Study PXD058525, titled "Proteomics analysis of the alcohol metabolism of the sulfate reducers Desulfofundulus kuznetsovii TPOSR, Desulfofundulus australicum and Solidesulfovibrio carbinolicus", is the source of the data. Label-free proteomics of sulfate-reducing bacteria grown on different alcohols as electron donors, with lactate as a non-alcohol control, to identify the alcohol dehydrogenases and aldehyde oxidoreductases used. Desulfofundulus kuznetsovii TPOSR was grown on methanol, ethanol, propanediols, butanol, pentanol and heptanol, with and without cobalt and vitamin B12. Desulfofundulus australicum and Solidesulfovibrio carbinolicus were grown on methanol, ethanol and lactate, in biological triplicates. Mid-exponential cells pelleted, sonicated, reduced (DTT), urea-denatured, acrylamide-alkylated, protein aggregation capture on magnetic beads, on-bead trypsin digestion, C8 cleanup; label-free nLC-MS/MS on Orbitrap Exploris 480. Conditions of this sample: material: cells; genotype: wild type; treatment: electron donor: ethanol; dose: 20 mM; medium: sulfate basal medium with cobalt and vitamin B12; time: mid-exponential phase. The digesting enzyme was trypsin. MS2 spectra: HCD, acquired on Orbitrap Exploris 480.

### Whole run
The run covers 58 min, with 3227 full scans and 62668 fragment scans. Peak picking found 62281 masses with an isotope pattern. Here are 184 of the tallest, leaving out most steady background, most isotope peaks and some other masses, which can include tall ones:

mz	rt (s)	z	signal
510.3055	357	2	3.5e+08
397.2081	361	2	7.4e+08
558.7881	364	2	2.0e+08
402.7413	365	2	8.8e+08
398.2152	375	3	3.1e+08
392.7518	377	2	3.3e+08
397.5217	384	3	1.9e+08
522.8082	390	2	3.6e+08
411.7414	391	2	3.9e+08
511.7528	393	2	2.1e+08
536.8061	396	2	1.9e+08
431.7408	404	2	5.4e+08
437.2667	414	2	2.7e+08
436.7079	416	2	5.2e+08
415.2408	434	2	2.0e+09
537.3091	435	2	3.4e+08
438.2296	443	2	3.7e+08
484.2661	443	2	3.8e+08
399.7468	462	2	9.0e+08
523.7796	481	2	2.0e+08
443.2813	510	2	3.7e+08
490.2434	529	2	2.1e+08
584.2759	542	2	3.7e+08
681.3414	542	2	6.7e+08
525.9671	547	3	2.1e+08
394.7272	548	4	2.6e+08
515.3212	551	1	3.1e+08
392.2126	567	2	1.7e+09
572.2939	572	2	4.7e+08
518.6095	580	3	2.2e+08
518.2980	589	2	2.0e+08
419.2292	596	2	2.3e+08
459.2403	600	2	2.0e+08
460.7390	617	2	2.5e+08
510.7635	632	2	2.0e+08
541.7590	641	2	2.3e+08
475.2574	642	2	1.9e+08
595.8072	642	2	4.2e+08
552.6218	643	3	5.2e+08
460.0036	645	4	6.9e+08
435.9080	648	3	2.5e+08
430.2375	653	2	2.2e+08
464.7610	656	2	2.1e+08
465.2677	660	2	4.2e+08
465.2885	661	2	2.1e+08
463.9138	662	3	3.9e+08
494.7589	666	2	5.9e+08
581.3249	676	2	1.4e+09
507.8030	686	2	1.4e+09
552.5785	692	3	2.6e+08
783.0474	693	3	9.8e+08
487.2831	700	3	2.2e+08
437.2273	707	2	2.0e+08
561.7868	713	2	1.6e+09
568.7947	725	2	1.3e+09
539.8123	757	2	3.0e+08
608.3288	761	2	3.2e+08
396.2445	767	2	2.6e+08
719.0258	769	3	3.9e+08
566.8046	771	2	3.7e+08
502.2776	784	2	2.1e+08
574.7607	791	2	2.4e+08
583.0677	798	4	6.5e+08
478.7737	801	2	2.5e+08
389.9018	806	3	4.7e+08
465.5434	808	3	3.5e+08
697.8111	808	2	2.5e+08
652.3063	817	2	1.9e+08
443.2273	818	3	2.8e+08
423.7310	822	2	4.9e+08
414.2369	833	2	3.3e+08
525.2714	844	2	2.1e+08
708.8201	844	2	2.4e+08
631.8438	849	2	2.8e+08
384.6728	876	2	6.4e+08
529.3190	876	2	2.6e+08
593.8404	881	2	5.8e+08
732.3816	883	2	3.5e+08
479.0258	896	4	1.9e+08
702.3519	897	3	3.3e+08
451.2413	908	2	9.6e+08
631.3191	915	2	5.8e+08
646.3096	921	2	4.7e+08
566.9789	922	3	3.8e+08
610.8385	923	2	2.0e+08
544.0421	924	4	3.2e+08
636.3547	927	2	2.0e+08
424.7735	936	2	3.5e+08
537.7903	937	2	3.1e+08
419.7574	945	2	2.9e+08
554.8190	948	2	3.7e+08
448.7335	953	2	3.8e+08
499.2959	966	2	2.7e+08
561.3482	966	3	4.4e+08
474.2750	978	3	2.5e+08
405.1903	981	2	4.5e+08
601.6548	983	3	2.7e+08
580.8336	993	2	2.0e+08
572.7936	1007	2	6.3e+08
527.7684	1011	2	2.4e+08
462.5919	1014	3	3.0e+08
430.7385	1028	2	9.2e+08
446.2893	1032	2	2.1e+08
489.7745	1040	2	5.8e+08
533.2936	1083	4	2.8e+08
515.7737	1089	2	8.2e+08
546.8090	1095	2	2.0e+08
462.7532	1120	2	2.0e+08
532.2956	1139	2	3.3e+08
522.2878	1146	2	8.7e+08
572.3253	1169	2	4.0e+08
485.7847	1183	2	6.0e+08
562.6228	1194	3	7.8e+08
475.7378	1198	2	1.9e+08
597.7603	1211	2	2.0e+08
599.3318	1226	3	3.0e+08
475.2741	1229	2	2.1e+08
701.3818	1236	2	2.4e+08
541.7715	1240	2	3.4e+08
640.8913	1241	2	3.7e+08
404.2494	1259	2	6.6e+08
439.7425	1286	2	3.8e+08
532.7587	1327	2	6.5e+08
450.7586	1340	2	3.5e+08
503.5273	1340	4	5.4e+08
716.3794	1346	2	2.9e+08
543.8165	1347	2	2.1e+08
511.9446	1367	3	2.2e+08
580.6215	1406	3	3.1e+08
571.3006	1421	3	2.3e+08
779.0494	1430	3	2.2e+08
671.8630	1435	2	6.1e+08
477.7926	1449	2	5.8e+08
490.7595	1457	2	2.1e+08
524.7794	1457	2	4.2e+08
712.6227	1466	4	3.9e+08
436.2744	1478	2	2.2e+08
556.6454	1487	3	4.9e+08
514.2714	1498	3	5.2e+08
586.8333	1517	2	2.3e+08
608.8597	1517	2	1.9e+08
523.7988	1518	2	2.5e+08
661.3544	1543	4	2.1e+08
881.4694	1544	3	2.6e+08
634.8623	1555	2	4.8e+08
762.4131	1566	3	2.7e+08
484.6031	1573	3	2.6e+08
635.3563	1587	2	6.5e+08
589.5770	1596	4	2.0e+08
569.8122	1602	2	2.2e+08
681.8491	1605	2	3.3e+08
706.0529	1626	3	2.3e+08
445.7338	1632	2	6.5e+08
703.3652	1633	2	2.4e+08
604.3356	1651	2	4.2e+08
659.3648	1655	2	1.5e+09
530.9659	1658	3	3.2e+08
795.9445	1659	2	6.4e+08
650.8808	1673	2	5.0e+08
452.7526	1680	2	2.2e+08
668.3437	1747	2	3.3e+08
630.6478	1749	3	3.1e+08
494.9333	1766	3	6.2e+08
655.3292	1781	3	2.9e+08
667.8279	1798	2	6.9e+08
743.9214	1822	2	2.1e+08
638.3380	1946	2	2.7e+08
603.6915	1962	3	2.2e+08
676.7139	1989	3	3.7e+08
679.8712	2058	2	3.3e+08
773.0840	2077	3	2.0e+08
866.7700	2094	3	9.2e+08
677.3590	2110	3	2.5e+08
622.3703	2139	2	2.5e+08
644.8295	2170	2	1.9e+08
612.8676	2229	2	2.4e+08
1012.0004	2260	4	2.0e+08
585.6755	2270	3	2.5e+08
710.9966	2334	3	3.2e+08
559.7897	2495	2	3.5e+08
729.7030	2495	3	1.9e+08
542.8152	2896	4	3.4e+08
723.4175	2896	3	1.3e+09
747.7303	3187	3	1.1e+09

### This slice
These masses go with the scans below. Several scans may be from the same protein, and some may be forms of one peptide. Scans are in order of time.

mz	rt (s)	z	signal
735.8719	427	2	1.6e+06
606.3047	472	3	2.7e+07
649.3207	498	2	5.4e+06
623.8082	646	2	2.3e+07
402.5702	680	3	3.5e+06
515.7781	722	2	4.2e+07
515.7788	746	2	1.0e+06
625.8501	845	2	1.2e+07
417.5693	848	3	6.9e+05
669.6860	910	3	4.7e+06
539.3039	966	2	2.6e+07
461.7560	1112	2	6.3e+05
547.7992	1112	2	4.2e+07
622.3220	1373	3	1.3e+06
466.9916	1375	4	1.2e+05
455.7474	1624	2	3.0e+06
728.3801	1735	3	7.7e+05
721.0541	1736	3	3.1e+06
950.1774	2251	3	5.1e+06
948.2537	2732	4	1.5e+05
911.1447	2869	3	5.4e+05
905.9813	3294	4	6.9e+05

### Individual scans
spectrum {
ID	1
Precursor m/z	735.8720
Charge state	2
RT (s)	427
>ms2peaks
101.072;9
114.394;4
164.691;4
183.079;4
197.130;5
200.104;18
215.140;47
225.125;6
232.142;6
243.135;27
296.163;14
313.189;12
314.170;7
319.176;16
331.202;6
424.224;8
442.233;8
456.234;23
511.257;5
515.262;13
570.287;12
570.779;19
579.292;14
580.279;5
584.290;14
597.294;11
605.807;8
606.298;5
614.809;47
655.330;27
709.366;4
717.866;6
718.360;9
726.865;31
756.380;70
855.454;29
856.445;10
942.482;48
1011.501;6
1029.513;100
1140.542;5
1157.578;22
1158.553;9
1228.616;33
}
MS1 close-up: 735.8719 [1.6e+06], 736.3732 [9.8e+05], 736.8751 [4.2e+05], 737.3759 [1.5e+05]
Labelled peaks: y2 232.142, y3 319.176, y4 456.234, y5 584.290, y6 655.330, y7 756.380, y8 855.454, y9 942.482, y10 1029.513, y10++ 515.262, y11 1157.578, y11++ 579.292, y12 1228.616, y12++ 614.809, b2 243.135, b3 314.170, b4 442.233, y10-H2O 1011.501, y11-NH3 1140.542, y11-H2O++ 570.287, y11-NH3++ 570.779, y12-H2O++ 605.807, y12-NH3++ 606.298, b2-H2O 225.125, b3-H2O 296.163, b4-H2O 424.224, b5-H2O 511.257, a2 215.140, prec-H2O++ 726.865, internal AQ 200.104, internal IAQ 313.189, immonium Q 101.072
Top hit: EIAQSSVTAQHSGR (confidence 0.99)

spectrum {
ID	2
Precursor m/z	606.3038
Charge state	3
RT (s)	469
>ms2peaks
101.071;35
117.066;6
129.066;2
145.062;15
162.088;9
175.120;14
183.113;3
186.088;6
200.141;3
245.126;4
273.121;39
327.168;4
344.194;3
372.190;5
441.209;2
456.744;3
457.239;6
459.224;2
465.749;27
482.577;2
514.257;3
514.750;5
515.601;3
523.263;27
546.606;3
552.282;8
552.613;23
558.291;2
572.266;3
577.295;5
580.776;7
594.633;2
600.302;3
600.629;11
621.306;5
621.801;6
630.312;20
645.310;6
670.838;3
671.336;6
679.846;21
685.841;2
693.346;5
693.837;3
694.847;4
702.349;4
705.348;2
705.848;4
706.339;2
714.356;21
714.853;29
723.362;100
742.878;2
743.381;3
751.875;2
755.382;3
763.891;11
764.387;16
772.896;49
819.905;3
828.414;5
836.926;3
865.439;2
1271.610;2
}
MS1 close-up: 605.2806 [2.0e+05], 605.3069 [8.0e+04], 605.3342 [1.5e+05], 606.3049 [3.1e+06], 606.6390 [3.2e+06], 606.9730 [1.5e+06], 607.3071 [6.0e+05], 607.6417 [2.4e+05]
Labelled peaks: y1 175.120, y7++ 465.749, y8++ 523.263, y9++ 580.776, y10++ 630.312, y11++ 679.846, y12++ 723.362, y13++ 772.896, y13+++ 515.601, y14++ 836.926, y15++ 865.439, y15+++ 577.295, b2 145.062, b3 273.121, b4 372.190, b5 459.224, b6 558.291, y7-H2O++ 456.744, y7-NH3++ 457.239, y8-H2O++ 514.257, y8-NH3++ 514.750, y9-NH3++ 572.266, y10-H2O++ 621.306, y10-NH3++ 621.801, y11-H2O++ 670.838, y11-NH3++ 671.336, y12-H2O++ 714.356, y12-NH3++ 714.853, y13-H2O++ 763.891, y13-NH3++ 764.387, y14-NH3++ 828.414, b5-H2O 441.209, a2 117.066, a3 245.126, a4 344.194, prec-H2O+++ 600.302, prec-NH3+++ 600.629, internal GQ 186.088, immonium Q 101.071
Top hit: SGQVSVVDDQGRERER (confidence 0.99)

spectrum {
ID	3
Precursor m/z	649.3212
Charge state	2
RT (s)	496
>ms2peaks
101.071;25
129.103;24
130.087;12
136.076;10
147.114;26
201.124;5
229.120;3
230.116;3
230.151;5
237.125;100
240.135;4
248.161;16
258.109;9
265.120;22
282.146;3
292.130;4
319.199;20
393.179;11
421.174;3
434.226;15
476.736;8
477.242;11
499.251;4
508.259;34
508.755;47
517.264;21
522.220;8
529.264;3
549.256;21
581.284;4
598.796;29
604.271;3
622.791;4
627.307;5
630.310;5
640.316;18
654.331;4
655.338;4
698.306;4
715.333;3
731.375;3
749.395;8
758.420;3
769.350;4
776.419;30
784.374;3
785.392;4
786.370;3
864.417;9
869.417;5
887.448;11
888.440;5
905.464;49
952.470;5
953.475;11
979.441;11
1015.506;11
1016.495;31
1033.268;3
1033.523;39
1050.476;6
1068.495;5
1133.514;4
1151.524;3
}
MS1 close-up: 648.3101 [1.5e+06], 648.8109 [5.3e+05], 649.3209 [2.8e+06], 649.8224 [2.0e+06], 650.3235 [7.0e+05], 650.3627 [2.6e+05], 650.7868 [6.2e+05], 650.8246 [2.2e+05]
Labelled peaks: y1 147.114, y2 248.161, y3 319.199, y4 434.226, y5 549.256, y7 776.419, y8 905.464, y9 1033.523, y9++ 517.264, y10++ 598.796, b2 265.120, b3 393.179, b4 522.220, b7 864.417, b8 979.441, b9 1050.476, b10 1151.524, y1-H2O 129.103, y1-NH3 130.087, y2-H2O 230.151, y6-H2O 630.310, y8-H2O 887.448, y8-NH3 888.440, y9-H2O 1015.506, y9-NH3 1016.495, y9-H2O++ 508.259, y9-NH3++ 508.755, b6-H2O 731.375, b10-H2O 1133.514, a2 237.125, prec-H2O++ 640.316, internal QE-CO 230.116, internal QE 258.109, internal YQ 292.130, internal YQE 421.174, immonium Q 101.071, immonium Y 136.076
Top hit: TYQEKVDDATK (confidence 0.99)

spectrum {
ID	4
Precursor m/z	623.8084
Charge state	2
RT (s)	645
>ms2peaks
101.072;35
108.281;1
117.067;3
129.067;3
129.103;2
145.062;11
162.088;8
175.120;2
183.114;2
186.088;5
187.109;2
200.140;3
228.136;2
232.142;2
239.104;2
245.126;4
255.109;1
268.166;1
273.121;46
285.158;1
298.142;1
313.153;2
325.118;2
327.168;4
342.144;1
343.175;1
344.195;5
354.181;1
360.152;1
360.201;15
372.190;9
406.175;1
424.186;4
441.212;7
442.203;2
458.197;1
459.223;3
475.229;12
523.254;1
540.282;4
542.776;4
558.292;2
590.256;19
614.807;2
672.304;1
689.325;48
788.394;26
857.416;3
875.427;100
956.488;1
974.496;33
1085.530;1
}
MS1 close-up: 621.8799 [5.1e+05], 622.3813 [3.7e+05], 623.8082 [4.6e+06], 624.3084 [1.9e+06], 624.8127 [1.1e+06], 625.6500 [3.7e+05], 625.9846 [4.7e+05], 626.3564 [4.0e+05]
Against scan 2, the neutral mass is about 570.29 Da lighter. The peaks in common include that scan's b2, b3, b4, b5, b6 and y1.
Labelled peaks: y1 175.120, y2 232.142, y3 360.201, y4 475.229, y5 590.256, y6 689.325, y7 788.394, y8 875.427, y9 974.496, b2 145.062, b3 273.121, b4 372.190, b5 459.223, b6 558.292, y3-NH3 343.175, y6-NH3 672.304, y8-H2O 857.416, y9-H2O 956.488, y10-NH3 1085.530, y10-H2O++ 542.776, b3-H2O 255.109, b4-H2O 354.181, b5-H2O 441.212, b6-H2O 540.282, a2 117.067, a3 245.126, a4 344.195, prec-H2O++ 614.807, internal GQ 186.088, internal VS 187.109, internal QV-CO 200.140, internal QV 228.136, internal GQV 285.158, immonium Q 101.072
Top hit: SGQVSVVDDQGR (confidence 0.99)

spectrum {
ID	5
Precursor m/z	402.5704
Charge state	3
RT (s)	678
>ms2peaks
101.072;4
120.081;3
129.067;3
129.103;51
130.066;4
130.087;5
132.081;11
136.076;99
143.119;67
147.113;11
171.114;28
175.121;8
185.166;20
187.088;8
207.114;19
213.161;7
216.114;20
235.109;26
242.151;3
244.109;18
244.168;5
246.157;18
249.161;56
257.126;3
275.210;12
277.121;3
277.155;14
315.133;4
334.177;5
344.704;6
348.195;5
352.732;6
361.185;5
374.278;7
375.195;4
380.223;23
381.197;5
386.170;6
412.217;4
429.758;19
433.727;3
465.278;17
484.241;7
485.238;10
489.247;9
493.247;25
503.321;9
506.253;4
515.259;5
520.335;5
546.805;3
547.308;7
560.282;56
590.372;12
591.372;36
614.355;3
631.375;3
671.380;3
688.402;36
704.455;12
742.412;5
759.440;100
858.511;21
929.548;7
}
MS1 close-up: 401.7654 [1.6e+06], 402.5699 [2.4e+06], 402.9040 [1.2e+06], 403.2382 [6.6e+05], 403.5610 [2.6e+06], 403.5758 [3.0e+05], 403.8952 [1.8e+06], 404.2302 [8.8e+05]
Labelled peaks: y1 147.113, y2 275.210, y3 374.278, y4 503.321, y5 631.375, y6 688.402, y6++ 344.704, y7 759.440, y7++ 380.223, y8 858.511, y8++ 429.758, y9 929.548, y9++ 465.278, y10++ 546.805, b2 277.155, b3 348.195, y1-H2O 129.103, y1-NH3 130.087, y5-NH3 614.355, y6-NH3 671.380, y7-NH3 742.412, a2 249.161, internal AG 129.067, internal AV-CO 143.119, internal AV 171.114, internal YA-CO 207.114, internal YA 235.109, internal AVA 242.151, internal AGQ 257.126, internal GQE 315.133, internal YAV 334.177, internal AGQE 386.170, immonium Q 101.072, immonium Y 136.076
Top hit: LYAVAGQEVKK (confidence 0.99)

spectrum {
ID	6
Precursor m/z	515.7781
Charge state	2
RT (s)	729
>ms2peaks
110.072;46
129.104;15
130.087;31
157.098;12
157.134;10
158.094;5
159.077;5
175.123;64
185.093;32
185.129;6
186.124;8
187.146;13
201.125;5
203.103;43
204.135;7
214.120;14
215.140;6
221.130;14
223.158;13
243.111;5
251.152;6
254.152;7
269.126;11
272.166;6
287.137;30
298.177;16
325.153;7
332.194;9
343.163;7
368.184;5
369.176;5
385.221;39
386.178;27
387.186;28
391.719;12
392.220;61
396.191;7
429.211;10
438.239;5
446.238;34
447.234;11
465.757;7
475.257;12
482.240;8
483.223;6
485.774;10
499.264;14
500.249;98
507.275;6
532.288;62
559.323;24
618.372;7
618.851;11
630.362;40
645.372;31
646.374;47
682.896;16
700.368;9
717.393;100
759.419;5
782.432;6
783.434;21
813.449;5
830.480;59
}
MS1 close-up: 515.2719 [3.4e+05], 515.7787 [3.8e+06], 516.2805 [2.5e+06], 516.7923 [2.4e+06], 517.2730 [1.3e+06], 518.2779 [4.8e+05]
Labelled peaks: y6 532.288, y7 645.372, y8 782.432, y8++ 391.719, y1-NH3 158.094, a2 221.130, immonium H 110.072
Top hit: TFHIGGTAAR (confidence 0.90)

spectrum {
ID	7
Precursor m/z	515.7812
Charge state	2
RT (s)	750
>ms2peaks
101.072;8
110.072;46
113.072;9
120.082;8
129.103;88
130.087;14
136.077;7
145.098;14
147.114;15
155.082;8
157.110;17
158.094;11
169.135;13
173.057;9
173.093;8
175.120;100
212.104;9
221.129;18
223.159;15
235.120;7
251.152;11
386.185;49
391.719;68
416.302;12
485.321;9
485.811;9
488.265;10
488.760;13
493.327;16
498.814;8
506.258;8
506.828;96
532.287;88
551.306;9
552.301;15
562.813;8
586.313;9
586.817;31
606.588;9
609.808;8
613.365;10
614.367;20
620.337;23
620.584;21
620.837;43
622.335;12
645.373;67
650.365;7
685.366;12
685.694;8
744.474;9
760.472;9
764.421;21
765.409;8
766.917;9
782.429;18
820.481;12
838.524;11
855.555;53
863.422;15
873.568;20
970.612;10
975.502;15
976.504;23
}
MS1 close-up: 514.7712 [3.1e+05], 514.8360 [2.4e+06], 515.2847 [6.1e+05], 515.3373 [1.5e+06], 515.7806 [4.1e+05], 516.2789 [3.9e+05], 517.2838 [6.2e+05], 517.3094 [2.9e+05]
Same precursor as scan 6 and at about the same time. The peaks in common include that scan's y6, y7, y8 and y8++.
Labelled peaks: y1 175.120, y6 532.287, y7 645.373, y8 782.429, y8++ 391.719, b3 386.185, y1-H2O 157.110, y1-NH3 158.094, y8-H2O 764.421, y8-NH3 765.409, a2 221.129, immonium H 110.072, immonium F 120.082
Top hit: TFHIGGTAAR (confidence 0.90)

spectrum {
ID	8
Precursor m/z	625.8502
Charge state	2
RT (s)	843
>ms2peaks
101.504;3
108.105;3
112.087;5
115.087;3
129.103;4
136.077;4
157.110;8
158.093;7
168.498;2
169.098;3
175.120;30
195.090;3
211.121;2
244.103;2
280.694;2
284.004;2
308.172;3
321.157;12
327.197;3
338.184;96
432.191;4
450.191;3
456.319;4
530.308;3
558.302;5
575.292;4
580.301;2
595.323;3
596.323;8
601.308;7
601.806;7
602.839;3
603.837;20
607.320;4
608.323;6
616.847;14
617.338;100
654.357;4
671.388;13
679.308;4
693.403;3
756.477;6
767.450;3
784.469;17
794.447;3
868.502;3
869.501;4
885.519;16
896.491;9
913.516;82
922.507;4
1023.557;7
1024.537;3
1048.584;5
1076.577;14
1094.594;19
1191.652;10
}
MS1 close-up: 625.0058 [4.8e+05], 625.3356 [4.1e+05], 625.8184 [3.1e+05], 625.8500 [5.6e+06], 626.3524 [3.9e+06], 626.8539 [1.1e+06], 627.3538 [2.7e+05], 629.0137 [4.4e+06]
Labelled peaks: y1 175.120, y2 338.184, y5 693.403, y6 794.447, y7 922.507, y8 1023.557, y9 1094.594, b5 558.302, b6 671.388, b7 784.469, b8 913.516, b9 1076.577, y1-H2O 157.110, y1-NH3 158.093, y2-NH3 321.157, b2-NH3 211.121, b6-NH3 654.357, b6-H2O++ 327.197, b7-NH3 767.450, b8-NH3 896.491, a5 530.308, a7 756.477, a8 885.519, a9 1048.584, prec-H2O++ 616.847, prec-NH3++ 617.338, immonium R-NH3 112.087, immonium Y 136.077
Top hit: RATQTIIEYR (confidence 0.99)

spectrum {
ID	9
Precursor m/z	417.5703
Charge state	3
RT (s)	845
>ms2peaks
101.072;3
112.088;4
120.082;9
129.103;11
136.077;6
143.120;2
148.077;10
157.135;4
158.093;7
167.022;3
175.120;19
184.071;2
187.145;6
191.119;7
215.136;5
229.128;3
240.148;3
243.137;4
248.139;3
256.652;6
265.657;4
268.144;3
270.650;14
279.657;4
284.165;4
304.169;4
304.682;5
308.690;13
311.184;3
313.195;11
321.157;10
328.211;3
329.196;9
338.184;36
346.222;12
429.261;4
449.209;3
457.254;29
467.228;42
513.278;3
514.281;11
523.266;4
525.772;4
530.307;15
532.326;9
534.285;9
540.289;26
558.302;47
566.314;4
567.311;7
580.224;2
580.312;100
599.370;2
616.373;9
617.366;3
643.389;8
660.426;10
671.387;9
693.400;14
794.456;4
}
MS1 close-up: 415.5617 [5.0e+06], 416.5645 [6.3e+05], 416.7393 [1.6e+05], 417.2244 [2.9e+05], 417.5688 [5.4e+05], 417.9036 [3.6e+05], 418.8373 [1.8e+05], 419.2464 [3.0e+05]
Same neutral mass as scan 8, in a different charge state and at about the same time. Recurring here: that scan's b5, b6, y1, y2 and y5.
Labelled peaks: y1 175.120, y2 338.184, y3 467.228, y4 580.312, y5 693.400, b3 329.196, b4 457.254, b4++ 229.128, b5 558.302, b5++ 279.657, b6 671.387, y1-NH3 158.093, y2-NH3 321.157, b3-H2O 311.184, b5-H2O 540.289, b5-H2O++ 270.650, a4 429.261, a5 530.307, a6 643.389, internal IE 243.137, immonium Q 101.072, immonium R-NH3 112.088, immonium Y 136.077
Top hit: RATQTIIEYR (confidence 0.99)

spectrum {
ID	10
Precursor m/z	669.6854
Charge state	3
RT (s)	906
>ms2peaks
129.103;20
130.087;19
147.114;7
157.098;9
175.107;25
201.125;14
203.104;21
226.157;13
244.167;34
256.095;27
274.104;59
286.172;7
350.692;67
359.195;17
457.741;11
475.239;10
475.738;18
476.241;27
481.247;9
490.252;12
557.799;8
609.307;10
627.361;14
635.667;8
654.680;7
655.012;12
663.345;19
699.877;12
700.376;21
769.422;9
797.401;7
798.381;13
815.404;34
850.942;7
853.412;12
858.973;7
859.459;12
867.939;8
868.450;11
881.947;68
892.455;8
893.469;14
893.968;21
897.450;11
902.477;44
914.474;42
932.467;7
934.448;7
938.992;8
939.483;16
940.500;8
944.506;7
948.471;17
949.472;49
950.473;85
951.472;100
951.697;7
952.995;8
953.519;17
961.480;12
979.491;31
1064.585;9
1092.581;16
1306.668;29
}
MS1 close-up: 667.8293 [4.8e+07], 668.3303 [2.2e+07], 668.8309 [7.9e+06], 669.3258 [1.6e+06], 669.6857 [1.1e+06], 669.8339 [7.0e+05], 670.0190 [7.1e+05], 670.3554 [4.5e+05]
Labelled peaks: y1 147.114, y2 244.167, y5++ 286.172, y6 700.376, y6++ 350.692, y7 815.404, y8 914.474, y8++ 457.741, y10++ 557.799, y16++ 902.477, y17++ 952.995, y17+++ 635.667, b2 203.104, b5 609.307, b8 892.455, b9 979.491, b9++ 490.252, b10 1092.581, b12 1306.668, b16++ 881.947, y1-H2O 129.103, y1-NH3 130.087, y2-H2O 226.157, y7-H2O 797.401, y7-NH3 798.381, y8-NH3 897.450, y16-H2O++ 893.469, y16-NH3++ 893.968, b9-H2O 961.480, b9-H2O++ 481.247, a2 175.107, a10 1064.585, prec-H2O+++ 663.345, internal SI 201.125
Top hit: TTSYRPSVSIVDERGNPK isolated at M+1 (confidence 0.99)

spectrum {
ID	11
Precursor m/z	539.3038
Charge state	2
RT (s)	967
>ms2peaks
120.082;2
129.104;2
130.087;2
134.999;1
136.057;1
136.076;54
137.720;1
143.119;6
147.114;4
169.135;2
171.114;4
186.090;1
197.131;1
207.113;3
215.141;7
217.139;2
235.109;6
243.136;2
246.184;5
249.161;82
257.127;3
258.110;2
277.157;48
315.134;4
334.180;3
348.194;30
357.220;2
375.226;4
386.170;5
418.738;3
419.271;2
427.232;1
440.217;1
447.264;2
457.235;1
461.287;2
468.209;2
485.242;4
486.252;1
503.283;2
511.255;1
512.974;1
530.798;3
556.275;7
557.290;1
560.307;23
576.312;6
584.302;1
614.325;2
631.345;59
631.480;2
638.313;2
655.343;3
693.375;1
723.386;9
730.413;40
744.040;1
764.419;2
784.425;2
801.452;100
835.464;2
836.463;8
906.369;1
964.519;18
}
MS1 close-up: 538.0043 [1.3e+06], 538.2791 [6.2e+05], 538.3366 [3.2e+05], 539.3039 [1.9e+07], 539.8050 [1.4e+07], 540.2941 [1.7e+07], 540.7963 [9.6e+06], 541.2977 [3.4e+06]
Against scan 5, the neutral mass is about 128.10 Da lighter. The peaks in common include that scan's b2, b3 and y1. Shifted by that mass: that scan's y3 to 246.184 (y2 here), y4 to 375.226 (y3 here), y5 to 503.283 (y4 here), y6 to 560.307 (y5 here), y7 to 631.345 (y6 here).
Labelled peaks: y1 147.114, y2 246.184, y3 375.226, y4 503.283, y5 560.307, y6 631.345, y7 730.413, y8 801.452, y9 964.519, b2 277.157, b3 348.194, b4 447.264, y1-H2O 129.104, y1-NH3 130.087, y3-H2O 357.220, y8-NH3 784.425, a2 249.161, a4 419.271, internal AV-CO 143.119, internal AV 171.114, internal GQ 186.090, internal YA-CO 207.113, internal YA 235.109, internal AGQ 257.127, internal QE 258.110, internal GQE 315.134, internal YAV 334.180, internal AGQE 386.170, immonium Y 136.076
Top hit: LYAVAGQEVK (confidence 0.99)
Likely also present: EILFDSKAR, 2+, precursor 539.80. Ions: b2 243.136, y4 461.287, y5 576.312, y6 723.386, y7 836.463

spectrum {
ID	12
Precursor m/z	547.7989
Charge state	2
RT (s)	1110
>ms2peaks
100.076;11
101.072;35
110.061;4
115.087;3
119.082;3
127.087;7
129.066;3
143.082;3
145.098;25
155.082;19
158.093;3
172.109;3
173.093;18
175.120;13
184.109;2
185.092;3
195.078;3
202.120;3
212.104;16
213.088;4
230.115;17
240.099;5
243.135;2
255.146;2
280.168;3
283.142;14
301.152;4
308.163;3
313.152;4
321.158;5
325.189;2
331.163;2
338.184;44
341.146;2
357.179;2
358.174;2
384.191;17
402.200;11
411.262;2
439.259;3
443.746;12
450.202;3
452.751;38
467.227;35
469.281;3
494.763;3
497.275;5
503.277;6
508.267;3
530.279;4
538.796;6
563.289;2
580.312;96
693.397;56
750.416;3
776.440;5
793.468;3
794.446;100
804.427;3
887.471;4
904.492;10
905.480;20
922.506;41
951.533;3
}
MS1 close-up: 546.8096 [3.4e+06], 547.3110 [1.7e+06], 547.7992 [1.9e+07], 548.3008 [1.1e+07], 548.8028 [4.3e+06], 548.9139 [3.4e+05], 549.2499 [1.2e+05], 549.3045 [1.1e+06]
Relative to scan 8, this peptide measures about 156.10 Da lighter. The peaks in common include scan 8's y1, y2, y5, y6 and y7. Shifted by that mass: scan 8's b5 to 402.200 (b4 here).
Labelled peaks: y1 175.120, y2 338.184, y3 467.227, y4 580.312, y5 693.397, y6 794.446, y7 922.506, b2 173.093, b3 301.152, b4 402.200, y1-NH3 158.093, y2-NH3 321.158, y3-NH3 450.202, y4-NH3 563.289, y6-H2O 776.440, y7-H2O 904.492, y7-NH3 905.480, y7-H2O++ 452.751, y8-H2O++ 503.277, b2-H2O 155.082, b3-H2O 283.142, b4-H2O 384.191, b5-H2O 497.275, a2 145.098, prec-H2O++ 538.796, internal TQ-CO 202.120, internal TQ-H2O 212.104, internal TQ 230.115, internal IE 243.135, internal TQT-H2O 313.152, internal TQT 331.163, immonium Q 101.072
Top hit: ATQTIIEYR (confidence 0.99)

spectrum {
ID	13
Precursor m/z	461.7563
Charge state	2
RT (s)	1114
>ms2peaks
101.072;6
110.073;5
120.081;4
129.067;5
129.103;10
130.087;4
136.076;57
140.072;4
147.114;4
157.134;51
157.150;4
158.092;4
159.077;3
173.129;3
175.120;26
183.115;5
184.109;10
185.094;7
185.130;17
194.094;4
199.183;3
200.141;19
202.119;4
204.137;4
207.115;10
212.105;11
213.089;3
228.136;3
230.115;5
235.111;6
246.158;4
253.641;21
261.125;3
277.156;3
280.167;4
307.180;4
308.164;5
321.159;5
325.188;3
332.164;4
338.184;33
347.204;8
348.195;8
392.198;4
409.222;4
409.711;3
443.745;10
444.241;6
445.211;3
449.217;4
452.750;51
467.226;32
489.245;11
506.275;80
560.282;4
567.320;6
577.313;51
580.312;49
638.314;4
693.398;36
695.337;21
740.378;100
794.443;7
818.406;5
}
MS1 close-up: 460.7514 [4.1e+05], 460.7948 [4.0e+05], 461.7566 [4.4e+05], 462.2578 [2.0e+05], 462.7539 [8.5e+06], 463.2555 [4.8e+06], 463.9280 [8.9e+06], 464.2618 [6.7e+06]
Relative to scan 12, this peptide measures about 172.09 Da lighter. The two peak together, so the shorter may have broken off the longer in the ion source. Shared peaks include scan 12's y1, y2, y3, y4, y5 and y6. Moved by the same mass: scan 12's b4 to 230.115 (b2 here).
Labelled peaks: y1 175.120, y2 338.184, y3 467.226, y4 580.312, y5 693.398, y5++ 347.204, y6 794.443, b2 230.115, y1-NH3 158.092, y2-NH3 321.159, y3-H2O 449.217, b2-H2O 212.105, b2-NH3 213.089, b3-H2O 325.188, b5-H2O 567.320, a1 101.072, a2 202.119, prec-H2O++ 452.750, immonium Y 136.076
Top hit: QTIIEYR (confidence 0.99)

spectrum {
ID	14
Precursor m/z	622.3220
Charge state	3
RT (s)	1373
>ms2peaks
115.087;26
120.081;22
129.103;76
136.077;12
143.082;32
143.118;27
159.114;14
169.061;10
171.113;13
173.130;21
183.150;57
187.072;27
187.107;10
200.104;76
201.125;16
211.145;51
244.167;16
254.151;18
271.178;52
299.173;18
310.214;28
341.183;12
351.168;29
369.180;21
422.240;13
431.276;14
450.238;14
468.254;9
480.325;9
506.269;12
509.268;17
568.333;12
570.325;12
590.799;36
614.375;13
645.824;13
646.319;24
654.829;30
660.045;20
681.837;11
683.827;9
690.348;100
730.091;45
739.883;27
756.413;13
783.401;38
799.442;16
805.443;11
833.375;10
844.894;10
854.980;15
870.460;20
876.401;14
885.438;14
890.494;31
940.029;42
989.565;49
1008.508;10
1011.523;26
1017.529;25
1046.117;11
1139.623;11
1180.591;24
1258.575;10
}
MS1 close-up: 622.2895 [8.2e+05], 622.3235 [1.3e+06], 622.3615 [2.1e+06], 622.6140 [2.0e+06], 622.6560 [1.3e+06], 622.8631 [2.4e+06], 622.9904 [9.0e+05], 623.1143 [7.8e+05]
Labelled peaks: y4 431.276, y5 568.333, y7 756.413, y8 870.460, y9 1017.529, y9++ 509.268, y10 1180.591, y10++ 590.799, y11++ 654.829, y12++ 690.348, y13++ 739.883, y14++ 783.401, b2 187.072, y1-H2O 129.103, y11-H2O++ 645.824, y11-NH3++ 646.319, y12-NH3++ 681.837, b2-H2O 169.061, b4-H2O 369.180, immonium F 120.081, immonium Y 136.077
Top hit: EGLSVAQYFNSTHGARK (confidence 0.99)
Likely also present: AAGVPIVVAVNKIDKPDANPDRVK, 4+, precursor 622.36. Ions: b2 143.082, b3 200.104, b4 299.173, y7 799.442, y9 1011.523, y10 1139.623

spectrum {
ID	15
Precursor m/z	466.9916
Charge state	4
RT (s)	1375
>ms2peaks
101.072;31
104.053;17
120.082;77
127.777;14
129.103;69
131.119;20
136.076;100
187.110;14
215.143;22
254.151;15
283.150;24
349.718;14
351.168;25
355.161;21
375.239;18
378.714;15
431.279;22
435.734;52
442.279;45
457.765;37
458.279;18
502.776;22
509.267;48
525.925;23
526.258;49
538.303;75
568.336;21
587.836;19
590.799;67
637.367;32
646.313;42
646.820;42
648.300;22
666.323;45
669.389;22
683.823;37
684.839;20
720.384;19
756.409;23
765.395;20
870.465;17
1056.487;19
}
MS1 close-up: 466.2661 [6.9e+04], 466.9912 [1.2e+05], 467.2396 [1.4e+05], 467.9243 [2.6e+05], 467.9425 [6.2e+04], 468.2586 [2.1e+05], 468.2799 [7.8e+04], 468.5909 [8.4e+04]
The same neutral mass as scan 14, at another charge and at about the same time. Recurring here: scan 14's y4, y5, y7, y8, y9++ and y10++.
Labelled peaks: y4 431.279, y5 568.336, y6 669.389, y7 756.409, y7++ 378.714, y8 870.465, y8++ 435.734, y9++ 509.267, y10++ 590.799, y1-H2O 129.103, y11-NH3++ 646.313, immonium Q 101.072, immonium F 120.082, immonium Y 136.076, y11-NH3++ iso1 646.820
Top hit: EGLSVAQYFNSTHGARK (confidence 0.90)
Likely also present: HVGLSGDVVYTVR, 3+, precursor 467.92. Ions: y3 375.239, y4 538.303, b7 666.323, b8 765.395

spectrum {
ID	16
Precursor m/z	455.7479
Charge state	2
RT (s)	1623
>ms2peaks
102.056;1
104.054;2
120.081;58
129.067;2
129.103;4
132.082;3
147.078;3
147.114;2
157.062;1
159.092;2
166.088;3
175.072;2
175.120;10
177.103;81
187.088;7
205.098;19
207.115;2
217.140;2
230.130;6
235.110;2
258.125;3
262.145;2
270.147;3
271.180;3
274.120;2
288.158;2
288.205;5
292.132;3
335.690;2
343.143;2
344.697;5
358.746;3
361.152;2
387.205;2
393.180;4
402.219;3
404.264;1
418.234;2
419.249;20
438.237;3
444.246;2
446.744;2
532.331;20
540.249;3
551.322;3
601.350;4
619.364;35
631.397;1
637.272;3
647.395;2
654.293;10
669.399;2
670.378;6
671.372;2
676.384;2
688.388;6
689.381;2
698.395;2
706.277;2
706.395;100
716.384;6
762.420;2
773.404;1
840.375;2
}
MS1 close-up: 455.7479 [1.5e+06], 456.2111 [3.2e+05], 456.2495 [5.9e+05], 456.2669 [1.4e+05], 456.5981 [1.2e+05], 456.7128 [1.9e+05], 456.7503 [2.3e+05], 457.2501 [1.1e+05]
Labelled peaks: y1 175.120, y2 288.205, y3 419.249, y4 532.331, y5 619.364, y6 706.395, b2 205.098, b3 292.132, y2-NH3 271.180, y3-NH3 402.219, y5-H2O 601.350, y6-H2O 688.388, y6-H2O++ 344.697, y7-H2O++ 418.234, b2-H2O 187.088, b3-H2O 274.120, b4-H2O 361.152, a2 177.103, prec-H2O++ 446.744, internal SS-CO 147.078, internal SS-H2O 157.062, internal SS 175.072, internal FS-CO 207.115, internal FS 235.110, internal SSL-H2O 270.147, internal SSL 288.158, immonium M 104.054, immonium F 120.081
Top hit: GFSSLMIR (confidence 0.99)
Likely also present: AWNFMDK, 2+, precursor 456.21. Ions: y1 147.114, b2 258.125, y3 393.180, y4 540.249, y5 654.293, y6 840.375

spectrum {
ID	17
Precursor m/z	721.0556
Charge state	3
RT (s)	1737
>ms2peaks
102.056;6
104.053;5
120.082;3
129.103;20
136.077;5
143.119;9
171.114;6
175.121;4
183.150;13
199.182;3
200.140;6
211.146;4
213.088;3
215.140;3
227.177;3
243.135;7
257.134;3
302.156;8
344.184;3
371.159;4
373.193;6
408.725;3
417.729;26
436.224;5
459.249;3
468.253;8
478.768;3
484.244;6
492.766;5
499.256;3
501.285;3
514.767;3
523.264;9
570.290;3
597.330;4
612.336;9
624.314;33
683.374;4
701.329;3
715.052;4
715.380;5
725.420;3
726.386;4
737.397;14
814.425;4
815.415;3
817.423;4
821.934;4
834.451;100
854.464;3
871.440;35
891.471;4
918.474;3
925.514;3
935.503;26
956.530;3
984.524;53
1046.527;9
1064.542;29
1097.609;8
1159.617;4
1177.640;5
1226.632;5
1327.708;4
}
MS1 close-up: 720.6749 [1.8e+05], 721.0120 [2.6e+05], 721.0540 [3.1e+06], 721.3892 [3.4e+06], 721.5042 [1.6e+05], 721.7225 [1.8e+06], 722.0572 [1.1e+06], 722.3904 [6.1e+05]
Labelled peaks: y1 175.121, y4 523.264, y5 624.314, y6 737.397, y7 834.451, y7++ 417.729, y8 935.503, y8++ 468.253, y9 1064.542, y10 1177.640, b2 171.114, b3 302.156, b4 373.193, b5 501.285, b9 871.440, b9++ 436.224, b10 984.524, b10++ 492.766, b11 1097.609, b13 1327.708, y7-NH3 817.423, y7-H2O++ 408.725, y8-NH3 918.474, y8-H2O++ 459.249, y9-H2O 1046.527, y10-H2O 1159.617, y15-H2O++ 821.934, b17-H2O++ 854.464, a2 143.119, a10 956.530, prec-H2O+++ 715.052, prec-NH3+++ 715.380, internal PI-CO 183.150, internal II-CO 199.182, internal AK 200.140, internal PI 211.146, internal IT 215.140, internal II 227.177, internal EI 243.135, internal IET 344.184, internal PSGE 371.159, internal PSGEI 484.244, internal PSGEII 597.330, immonium E 102.056, immonium M 104.053, immonium F 120.082
Top hit: GLMAKPSGEIIETPITSNFR (confidence 0.99)

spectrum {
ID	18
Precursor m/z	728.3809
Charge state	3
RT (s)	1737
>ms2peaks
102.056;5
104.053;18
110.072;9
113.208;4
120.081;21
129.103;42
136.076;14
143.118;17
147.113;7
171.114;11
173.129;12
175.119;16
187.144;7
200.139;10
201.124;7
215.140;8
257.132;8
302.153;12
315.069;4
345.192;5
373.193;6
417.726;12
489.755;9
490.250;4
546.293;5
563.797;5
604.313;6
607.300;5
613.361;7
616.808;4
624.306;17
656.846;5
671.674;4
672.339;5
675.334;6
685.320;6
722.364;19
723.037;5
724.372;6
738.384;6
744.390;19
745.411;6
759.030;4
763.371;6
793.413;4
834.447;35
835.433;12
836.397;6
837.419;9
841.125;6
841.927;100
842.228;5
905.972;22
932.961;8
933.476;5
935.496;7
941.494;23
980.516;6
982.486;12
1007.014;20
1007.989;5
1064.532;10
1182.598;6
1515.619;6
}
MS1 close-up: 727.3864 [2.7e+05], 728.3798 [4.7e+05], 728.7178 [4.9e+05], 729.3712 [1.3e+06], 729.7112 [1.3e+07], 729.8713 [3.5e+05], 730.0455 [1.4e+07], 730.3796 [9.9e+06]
Labelled peaks: y1 175.119, y5 624.306, y7 834.447, y7++ 417.726, y8 935.496, y9 1064.532, y15++ 841.927, y16++ 905.972, y17++ 941.494, y18++ 1007.014, y18+++ 671.674, b2 171.114, b3 302.153, b4 373.193, b13++ 675.334, y17-NH3++ 932.961, b8-H2O 724.372, a2 143.118, prec-H2O+++ 722.364, internal IT-CO 187.144, internal AK 200.139, internal IT 215.140, immonium E 102.056, immonium M 104.053, immonium F 120.081
Top hit: GLMAKPSGEIIETPITSNFR plus a sodium ion in place of a proton (+21.982 Da), site not determined (confidence 0.40); alternatively another sequence or form (confidence 0.60)

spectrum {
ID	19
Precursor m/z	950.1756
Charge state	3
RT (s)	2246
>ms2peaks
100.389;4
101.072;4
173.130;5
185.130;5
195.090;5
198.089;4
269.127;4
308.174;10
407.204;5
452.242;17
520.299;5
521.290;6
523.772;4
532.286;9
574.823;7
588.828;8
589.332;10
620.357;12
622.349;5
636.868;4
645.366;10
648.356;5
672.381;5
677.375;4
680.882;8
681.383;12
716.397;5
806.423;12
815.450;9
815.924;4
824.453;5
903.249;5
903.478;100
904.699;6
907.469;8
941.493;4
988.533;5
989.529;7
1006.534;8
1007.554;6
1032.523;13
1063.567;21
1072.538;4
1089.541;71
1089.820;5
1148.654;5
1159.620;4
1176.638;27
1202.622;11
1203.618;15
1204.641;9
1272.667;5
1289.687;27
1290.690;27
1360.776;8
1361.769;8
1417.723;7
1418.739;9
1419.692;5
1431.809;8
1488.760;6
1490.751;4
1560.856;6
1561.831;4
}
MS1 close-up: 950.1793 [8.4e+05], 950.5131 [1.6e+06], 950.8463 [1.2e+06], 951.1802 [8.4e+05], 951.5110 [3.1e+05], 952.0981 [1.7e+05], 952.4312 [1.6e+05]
Labelled peaks: y3 407.204, y4 520.299, y5 648.356, y8 903.478, y8++ 452.242, y9 1032.523, y10 1089.541, y11 1202.622, y12 1289.687, y13 1417.723, y14 1488.760, b2 195.090, b3 308.174, b5 521.290, b6 620.357, b7 677.375, b8 806.423, b9 907.469, b10 1006.534, b11 1063.567, b11++ 532.286, b12 1176.638, b12++ 588.828, b13++ 645.366, b14 1360.776, b14++ 680.882, b15 1431.809, b15++ 716.397, y10-NH3 1072.538, b10-H2O 988.533, b10-NH3 989.529, b11-NH3++ 523.772, b12-NH3 1159.620, b13-NH3++ 636.868, b14-NH3++ 672.381, b17-NH3++ 815.450, a12 1148.654, internal IA 185.130, immonium Q 101.072, b12++ iso1 589.332, b14++ iso1 681.383, y11 iso1 1203.618, y12 iso1 1290.690, b14 iso1 1361.769
Top hit: GHLVNVGETVGIIAAQSIGEPGTQLTMR (confidence 0.99)

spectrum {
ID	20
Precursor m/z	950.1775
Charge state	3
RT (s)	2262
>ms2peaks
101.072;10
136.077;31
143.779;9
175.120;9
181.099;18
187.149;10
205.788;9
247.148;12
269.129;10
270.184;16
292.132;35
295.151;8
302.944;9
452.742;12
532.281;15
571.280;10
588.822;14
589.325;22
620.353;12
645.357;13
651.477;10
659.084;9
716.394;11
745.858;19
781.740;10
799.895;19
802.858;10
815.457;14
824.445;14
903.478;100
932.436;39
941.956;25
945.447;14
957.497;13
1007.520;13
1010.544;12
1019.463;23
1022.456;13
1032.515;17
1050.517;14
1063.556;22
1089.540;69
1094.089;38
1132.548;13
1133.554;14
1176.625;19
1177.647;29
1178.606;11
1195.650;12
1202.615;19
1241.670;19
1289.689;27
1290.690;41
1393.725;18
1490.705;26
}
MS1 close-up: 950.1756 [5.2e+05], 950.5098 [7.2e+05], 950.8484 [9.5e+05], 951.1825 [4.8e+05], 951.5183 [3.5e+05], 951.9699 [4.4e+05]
The same precursor as scan 19 and at about the same time. The peaks in common include scan 19's b12, b12++, b13++, b15++, y8, y9, y10 and y11.
Labelled peaks: y1 175.120, y8 903.478, y9 1032.515, y10 1089.540, y11 1202.615, b6 620.353, b11 1063.556, b11++ 532.281, b12 1176.625, b12++ 588.822, b13++ 645.357, b15++ 716.394, internal VGI 270.184, immonium Q 101.072
Top hit: GHLVNVGETVGIIAAQSIGEPGTQLTMR (confidence 0.90)

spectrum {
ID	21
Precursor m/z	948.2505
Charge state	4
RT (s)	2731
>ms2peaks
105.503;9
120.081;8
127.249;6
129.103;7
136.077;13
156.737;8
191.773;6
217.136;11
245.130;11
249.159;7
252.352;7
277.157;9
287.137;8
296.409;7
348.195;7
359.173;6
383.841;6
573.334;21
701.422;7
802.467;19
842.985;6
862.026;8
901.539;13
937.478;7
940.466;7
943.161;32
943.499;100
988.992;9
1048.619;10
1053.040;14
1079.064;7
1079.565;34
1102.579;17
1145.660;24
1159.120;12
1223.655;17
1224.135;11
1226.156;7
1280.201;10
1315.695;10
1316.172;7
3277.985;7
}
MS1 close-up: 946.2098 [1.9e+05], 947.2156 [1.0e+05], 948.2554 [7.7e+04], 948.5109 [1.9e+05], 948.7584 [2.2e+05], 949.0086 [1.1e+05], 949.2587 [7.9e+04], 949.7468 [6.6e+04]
Labelled peaks: y7 701.422, y8 802.467, y9 901.539, y11 1145.660, y11++ 573.334, b2 277.157, b3 348.195, b19++ 1079.565, y1-H2O 129.103, a2 249.159, internal PFN 359.173, immonium F 120.081, immonium Y 136.077
Top hit: LYAVAGQEVKKDQLLAEWDPFNEPFVTDVAGVIK (confidence 0.60); alternatively another sequence or form (confidence 0.40)

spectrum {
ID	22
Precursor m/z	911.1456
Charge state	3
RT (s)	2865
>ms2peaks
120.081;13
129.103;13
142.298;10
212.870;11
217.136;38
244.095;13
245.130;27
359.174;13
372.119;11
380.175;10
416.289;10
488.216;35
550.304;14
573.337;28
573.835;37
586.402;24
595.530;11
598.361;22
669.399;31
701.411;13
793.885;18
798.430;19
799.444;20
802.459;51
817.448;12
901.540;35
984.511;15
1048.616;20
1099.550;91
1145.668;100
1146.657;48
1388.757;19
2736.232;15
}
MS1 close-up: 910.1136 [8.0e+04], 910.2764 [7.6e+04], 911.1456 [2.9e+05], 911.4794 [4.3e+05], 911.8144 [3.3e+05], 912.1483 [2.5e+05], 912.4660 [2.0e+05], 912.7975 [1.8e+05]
Labelled peaks: y4 416.289, y6 586.402, y9 901.540, y10 1048.616, y11 1145.668, y11++ 573.337, y13 1388.757, b5 598.361, b6 669.399, b7 798.430, b8 984.511, b9 1099.550, b13++ 793.885, y1-H2O 129.103, internal PF-CO 217.136, internal DQ 244.095, internal PF 245.130, internal PFN 359.174, internal PFNE 488.216, immonium F 120.081, y11++ iso1 573.835
Top hit: KDQLLAEWDPFNEPFVTDVAGVIK (confidence 0.99)

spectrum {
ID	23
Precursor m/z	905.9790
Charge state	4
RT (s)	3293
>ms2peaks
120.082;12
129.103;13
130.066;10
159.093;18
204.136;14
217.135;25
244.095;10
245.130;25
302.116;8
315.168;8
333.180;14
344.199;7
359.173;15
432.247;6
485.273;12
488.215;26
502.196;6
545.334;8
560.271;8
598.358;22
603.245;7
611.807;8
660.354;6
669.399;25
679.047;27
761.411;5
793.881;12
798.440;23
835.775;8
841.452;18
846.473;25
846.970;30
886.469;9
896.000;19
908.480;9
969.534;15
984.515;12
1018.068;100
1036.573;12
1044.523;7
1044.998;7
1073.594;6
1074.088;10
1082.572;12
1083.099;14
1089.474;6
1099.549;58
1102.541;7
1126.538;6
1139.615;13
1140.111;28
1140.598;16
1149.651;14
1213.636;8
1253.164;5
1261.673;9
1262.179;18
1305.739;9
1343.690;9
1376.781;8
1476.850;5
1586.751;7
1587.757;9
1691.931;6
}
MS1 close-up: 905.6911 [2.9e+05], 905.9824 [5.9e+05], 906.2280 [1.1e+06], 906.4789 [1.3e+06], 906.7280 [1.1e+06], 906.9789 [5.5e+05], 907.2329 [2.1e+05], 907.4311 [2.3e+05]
Against scan 22, the neutral mass is about 889.47 Da heavier. Shared peaks include that scan's b5, b6, b7, b8, b9 and b13++. Shifted by that mass, divided by the ion's charge: scan 22's y4 to 1305.739 (y12 here), y11++ to 1018.068 (y19++ here).
Labelled peaks: y2 204.136, y3 333.180, y4 432.247, y5 545.334, y6 660.354, y7 761.411, y8 908.480, y9 1036.573, y10 1149.651, y12 1305.739, y13 1376.781, y16 1691.931, y16++ 846.473, y17++ 896.000, y18++ 969.534, y19++ 1018.068, y19+++ 679.047, y20++ 1082.572, y21++ 1139.615, y23++ 1261.673, y23+++ 841.452, b4 485.273, b5 598.358, b6 669.399, b7 798.440, b8 984.515, b9 1099.549, b11 1343.690, b13 1586.751, b13++ 793.881, y1-H2O 129.103, y3-H2O 315.168, y20-H2O++ 1073.594, y20-NH3++ 1074.088, y23-NH3++ 1253.164, a3 344.199, internal PF-CO 217.135, internal DQ 244.095, internal PF 245.130, internal WD 302.116, internal PFN 359.173, internal PFNE 488.215, internal AEWD 502.196, internal PFVTD 560.271, immonium F 120.082, immonium W 159.093, y16++ iso1 846.970, y21++ iso1 1140.111, y23++ iso1 1262.179, b13 iso1 1587.757
Top hit: KDQLLAEWDPFNEPFVTDVAGVIKFTDIVEGK (confidence 0.99)

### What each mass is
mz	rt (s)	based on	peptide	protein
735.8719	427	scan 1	EIAQSSVTAQHSGR	rpoC
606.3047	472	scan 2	SGQVSVVDDQGRERER	rpoC
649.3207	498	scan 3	TYQEKVDDATK	rpoC
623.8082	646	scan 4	SGQVSVVDDQGR	rpoC
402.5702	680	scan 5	LYAVAGQEVKK	rpoC
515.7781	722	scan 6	TFHIGGTAAR	rpoC
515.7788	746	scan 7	TFHIGGTAAR	rpoC
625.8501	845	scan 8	RATQTIIEYR	rpoC
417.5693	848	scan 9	RATQTIIEYR	rpoC
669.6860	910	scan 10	TTSYRPSVSIVDERGNPK isolated at M+1	rpoC
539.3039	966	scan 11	LYAVAGQEVK	rpoC
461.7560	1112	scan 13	QTIIEYR	rpoC
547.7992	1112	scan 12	ATQTIIEYR	rpoC
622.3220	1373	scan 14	EGLSVAQYFNSTHGARK	rpoC
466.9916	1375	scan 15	EGLSVAQYFNSTHGARK	rpoC
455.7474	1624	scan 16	GFSSLMIR	rpoC
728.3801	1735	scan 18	GLMAKPSGEIIETPITSNFR and a sodium ion in place of a proton (+21.982 Da), position not fixed by the fragments (only a guess)	rpoC, if the peptide is right
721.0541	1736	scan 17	GLMAKPSGEIIETPITSNFR	rpoC
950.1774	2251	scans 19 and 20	GHLVNVGETVGIIAAQSIGEPGTQLTMR	rpoC
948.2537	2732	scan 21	LYAVAGQEVKKDQLLAEWDPFNEPFVTDVAGVIK (uncertain)	rpoC, if the peptide is right
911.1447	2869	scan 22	KDQLLAEWDPFNEPFVTDVAGVIK	rpoC
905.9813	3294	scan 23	KDQLLAEWDPFNEPFVTDVAGVIKFTDIVEGK	rpoC

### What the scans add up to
- Scans 1, 2, 3, 4, 5, 6, 7, 8, 9, 10, 11, 12, 13, 14, 15, 16, 17, 19, 20, 22 and 23: 17 peptides of DNA-directed RNA polymerase subunit beta' (rpoC, A0A4P6HIE3, Solidesulfovibrio carbinolicus). These scans cover residues 740-776, 871-878, 901-952, 974-989 and 998-1078 of its 1388 residues. Scans 18 and 21 may belong here too.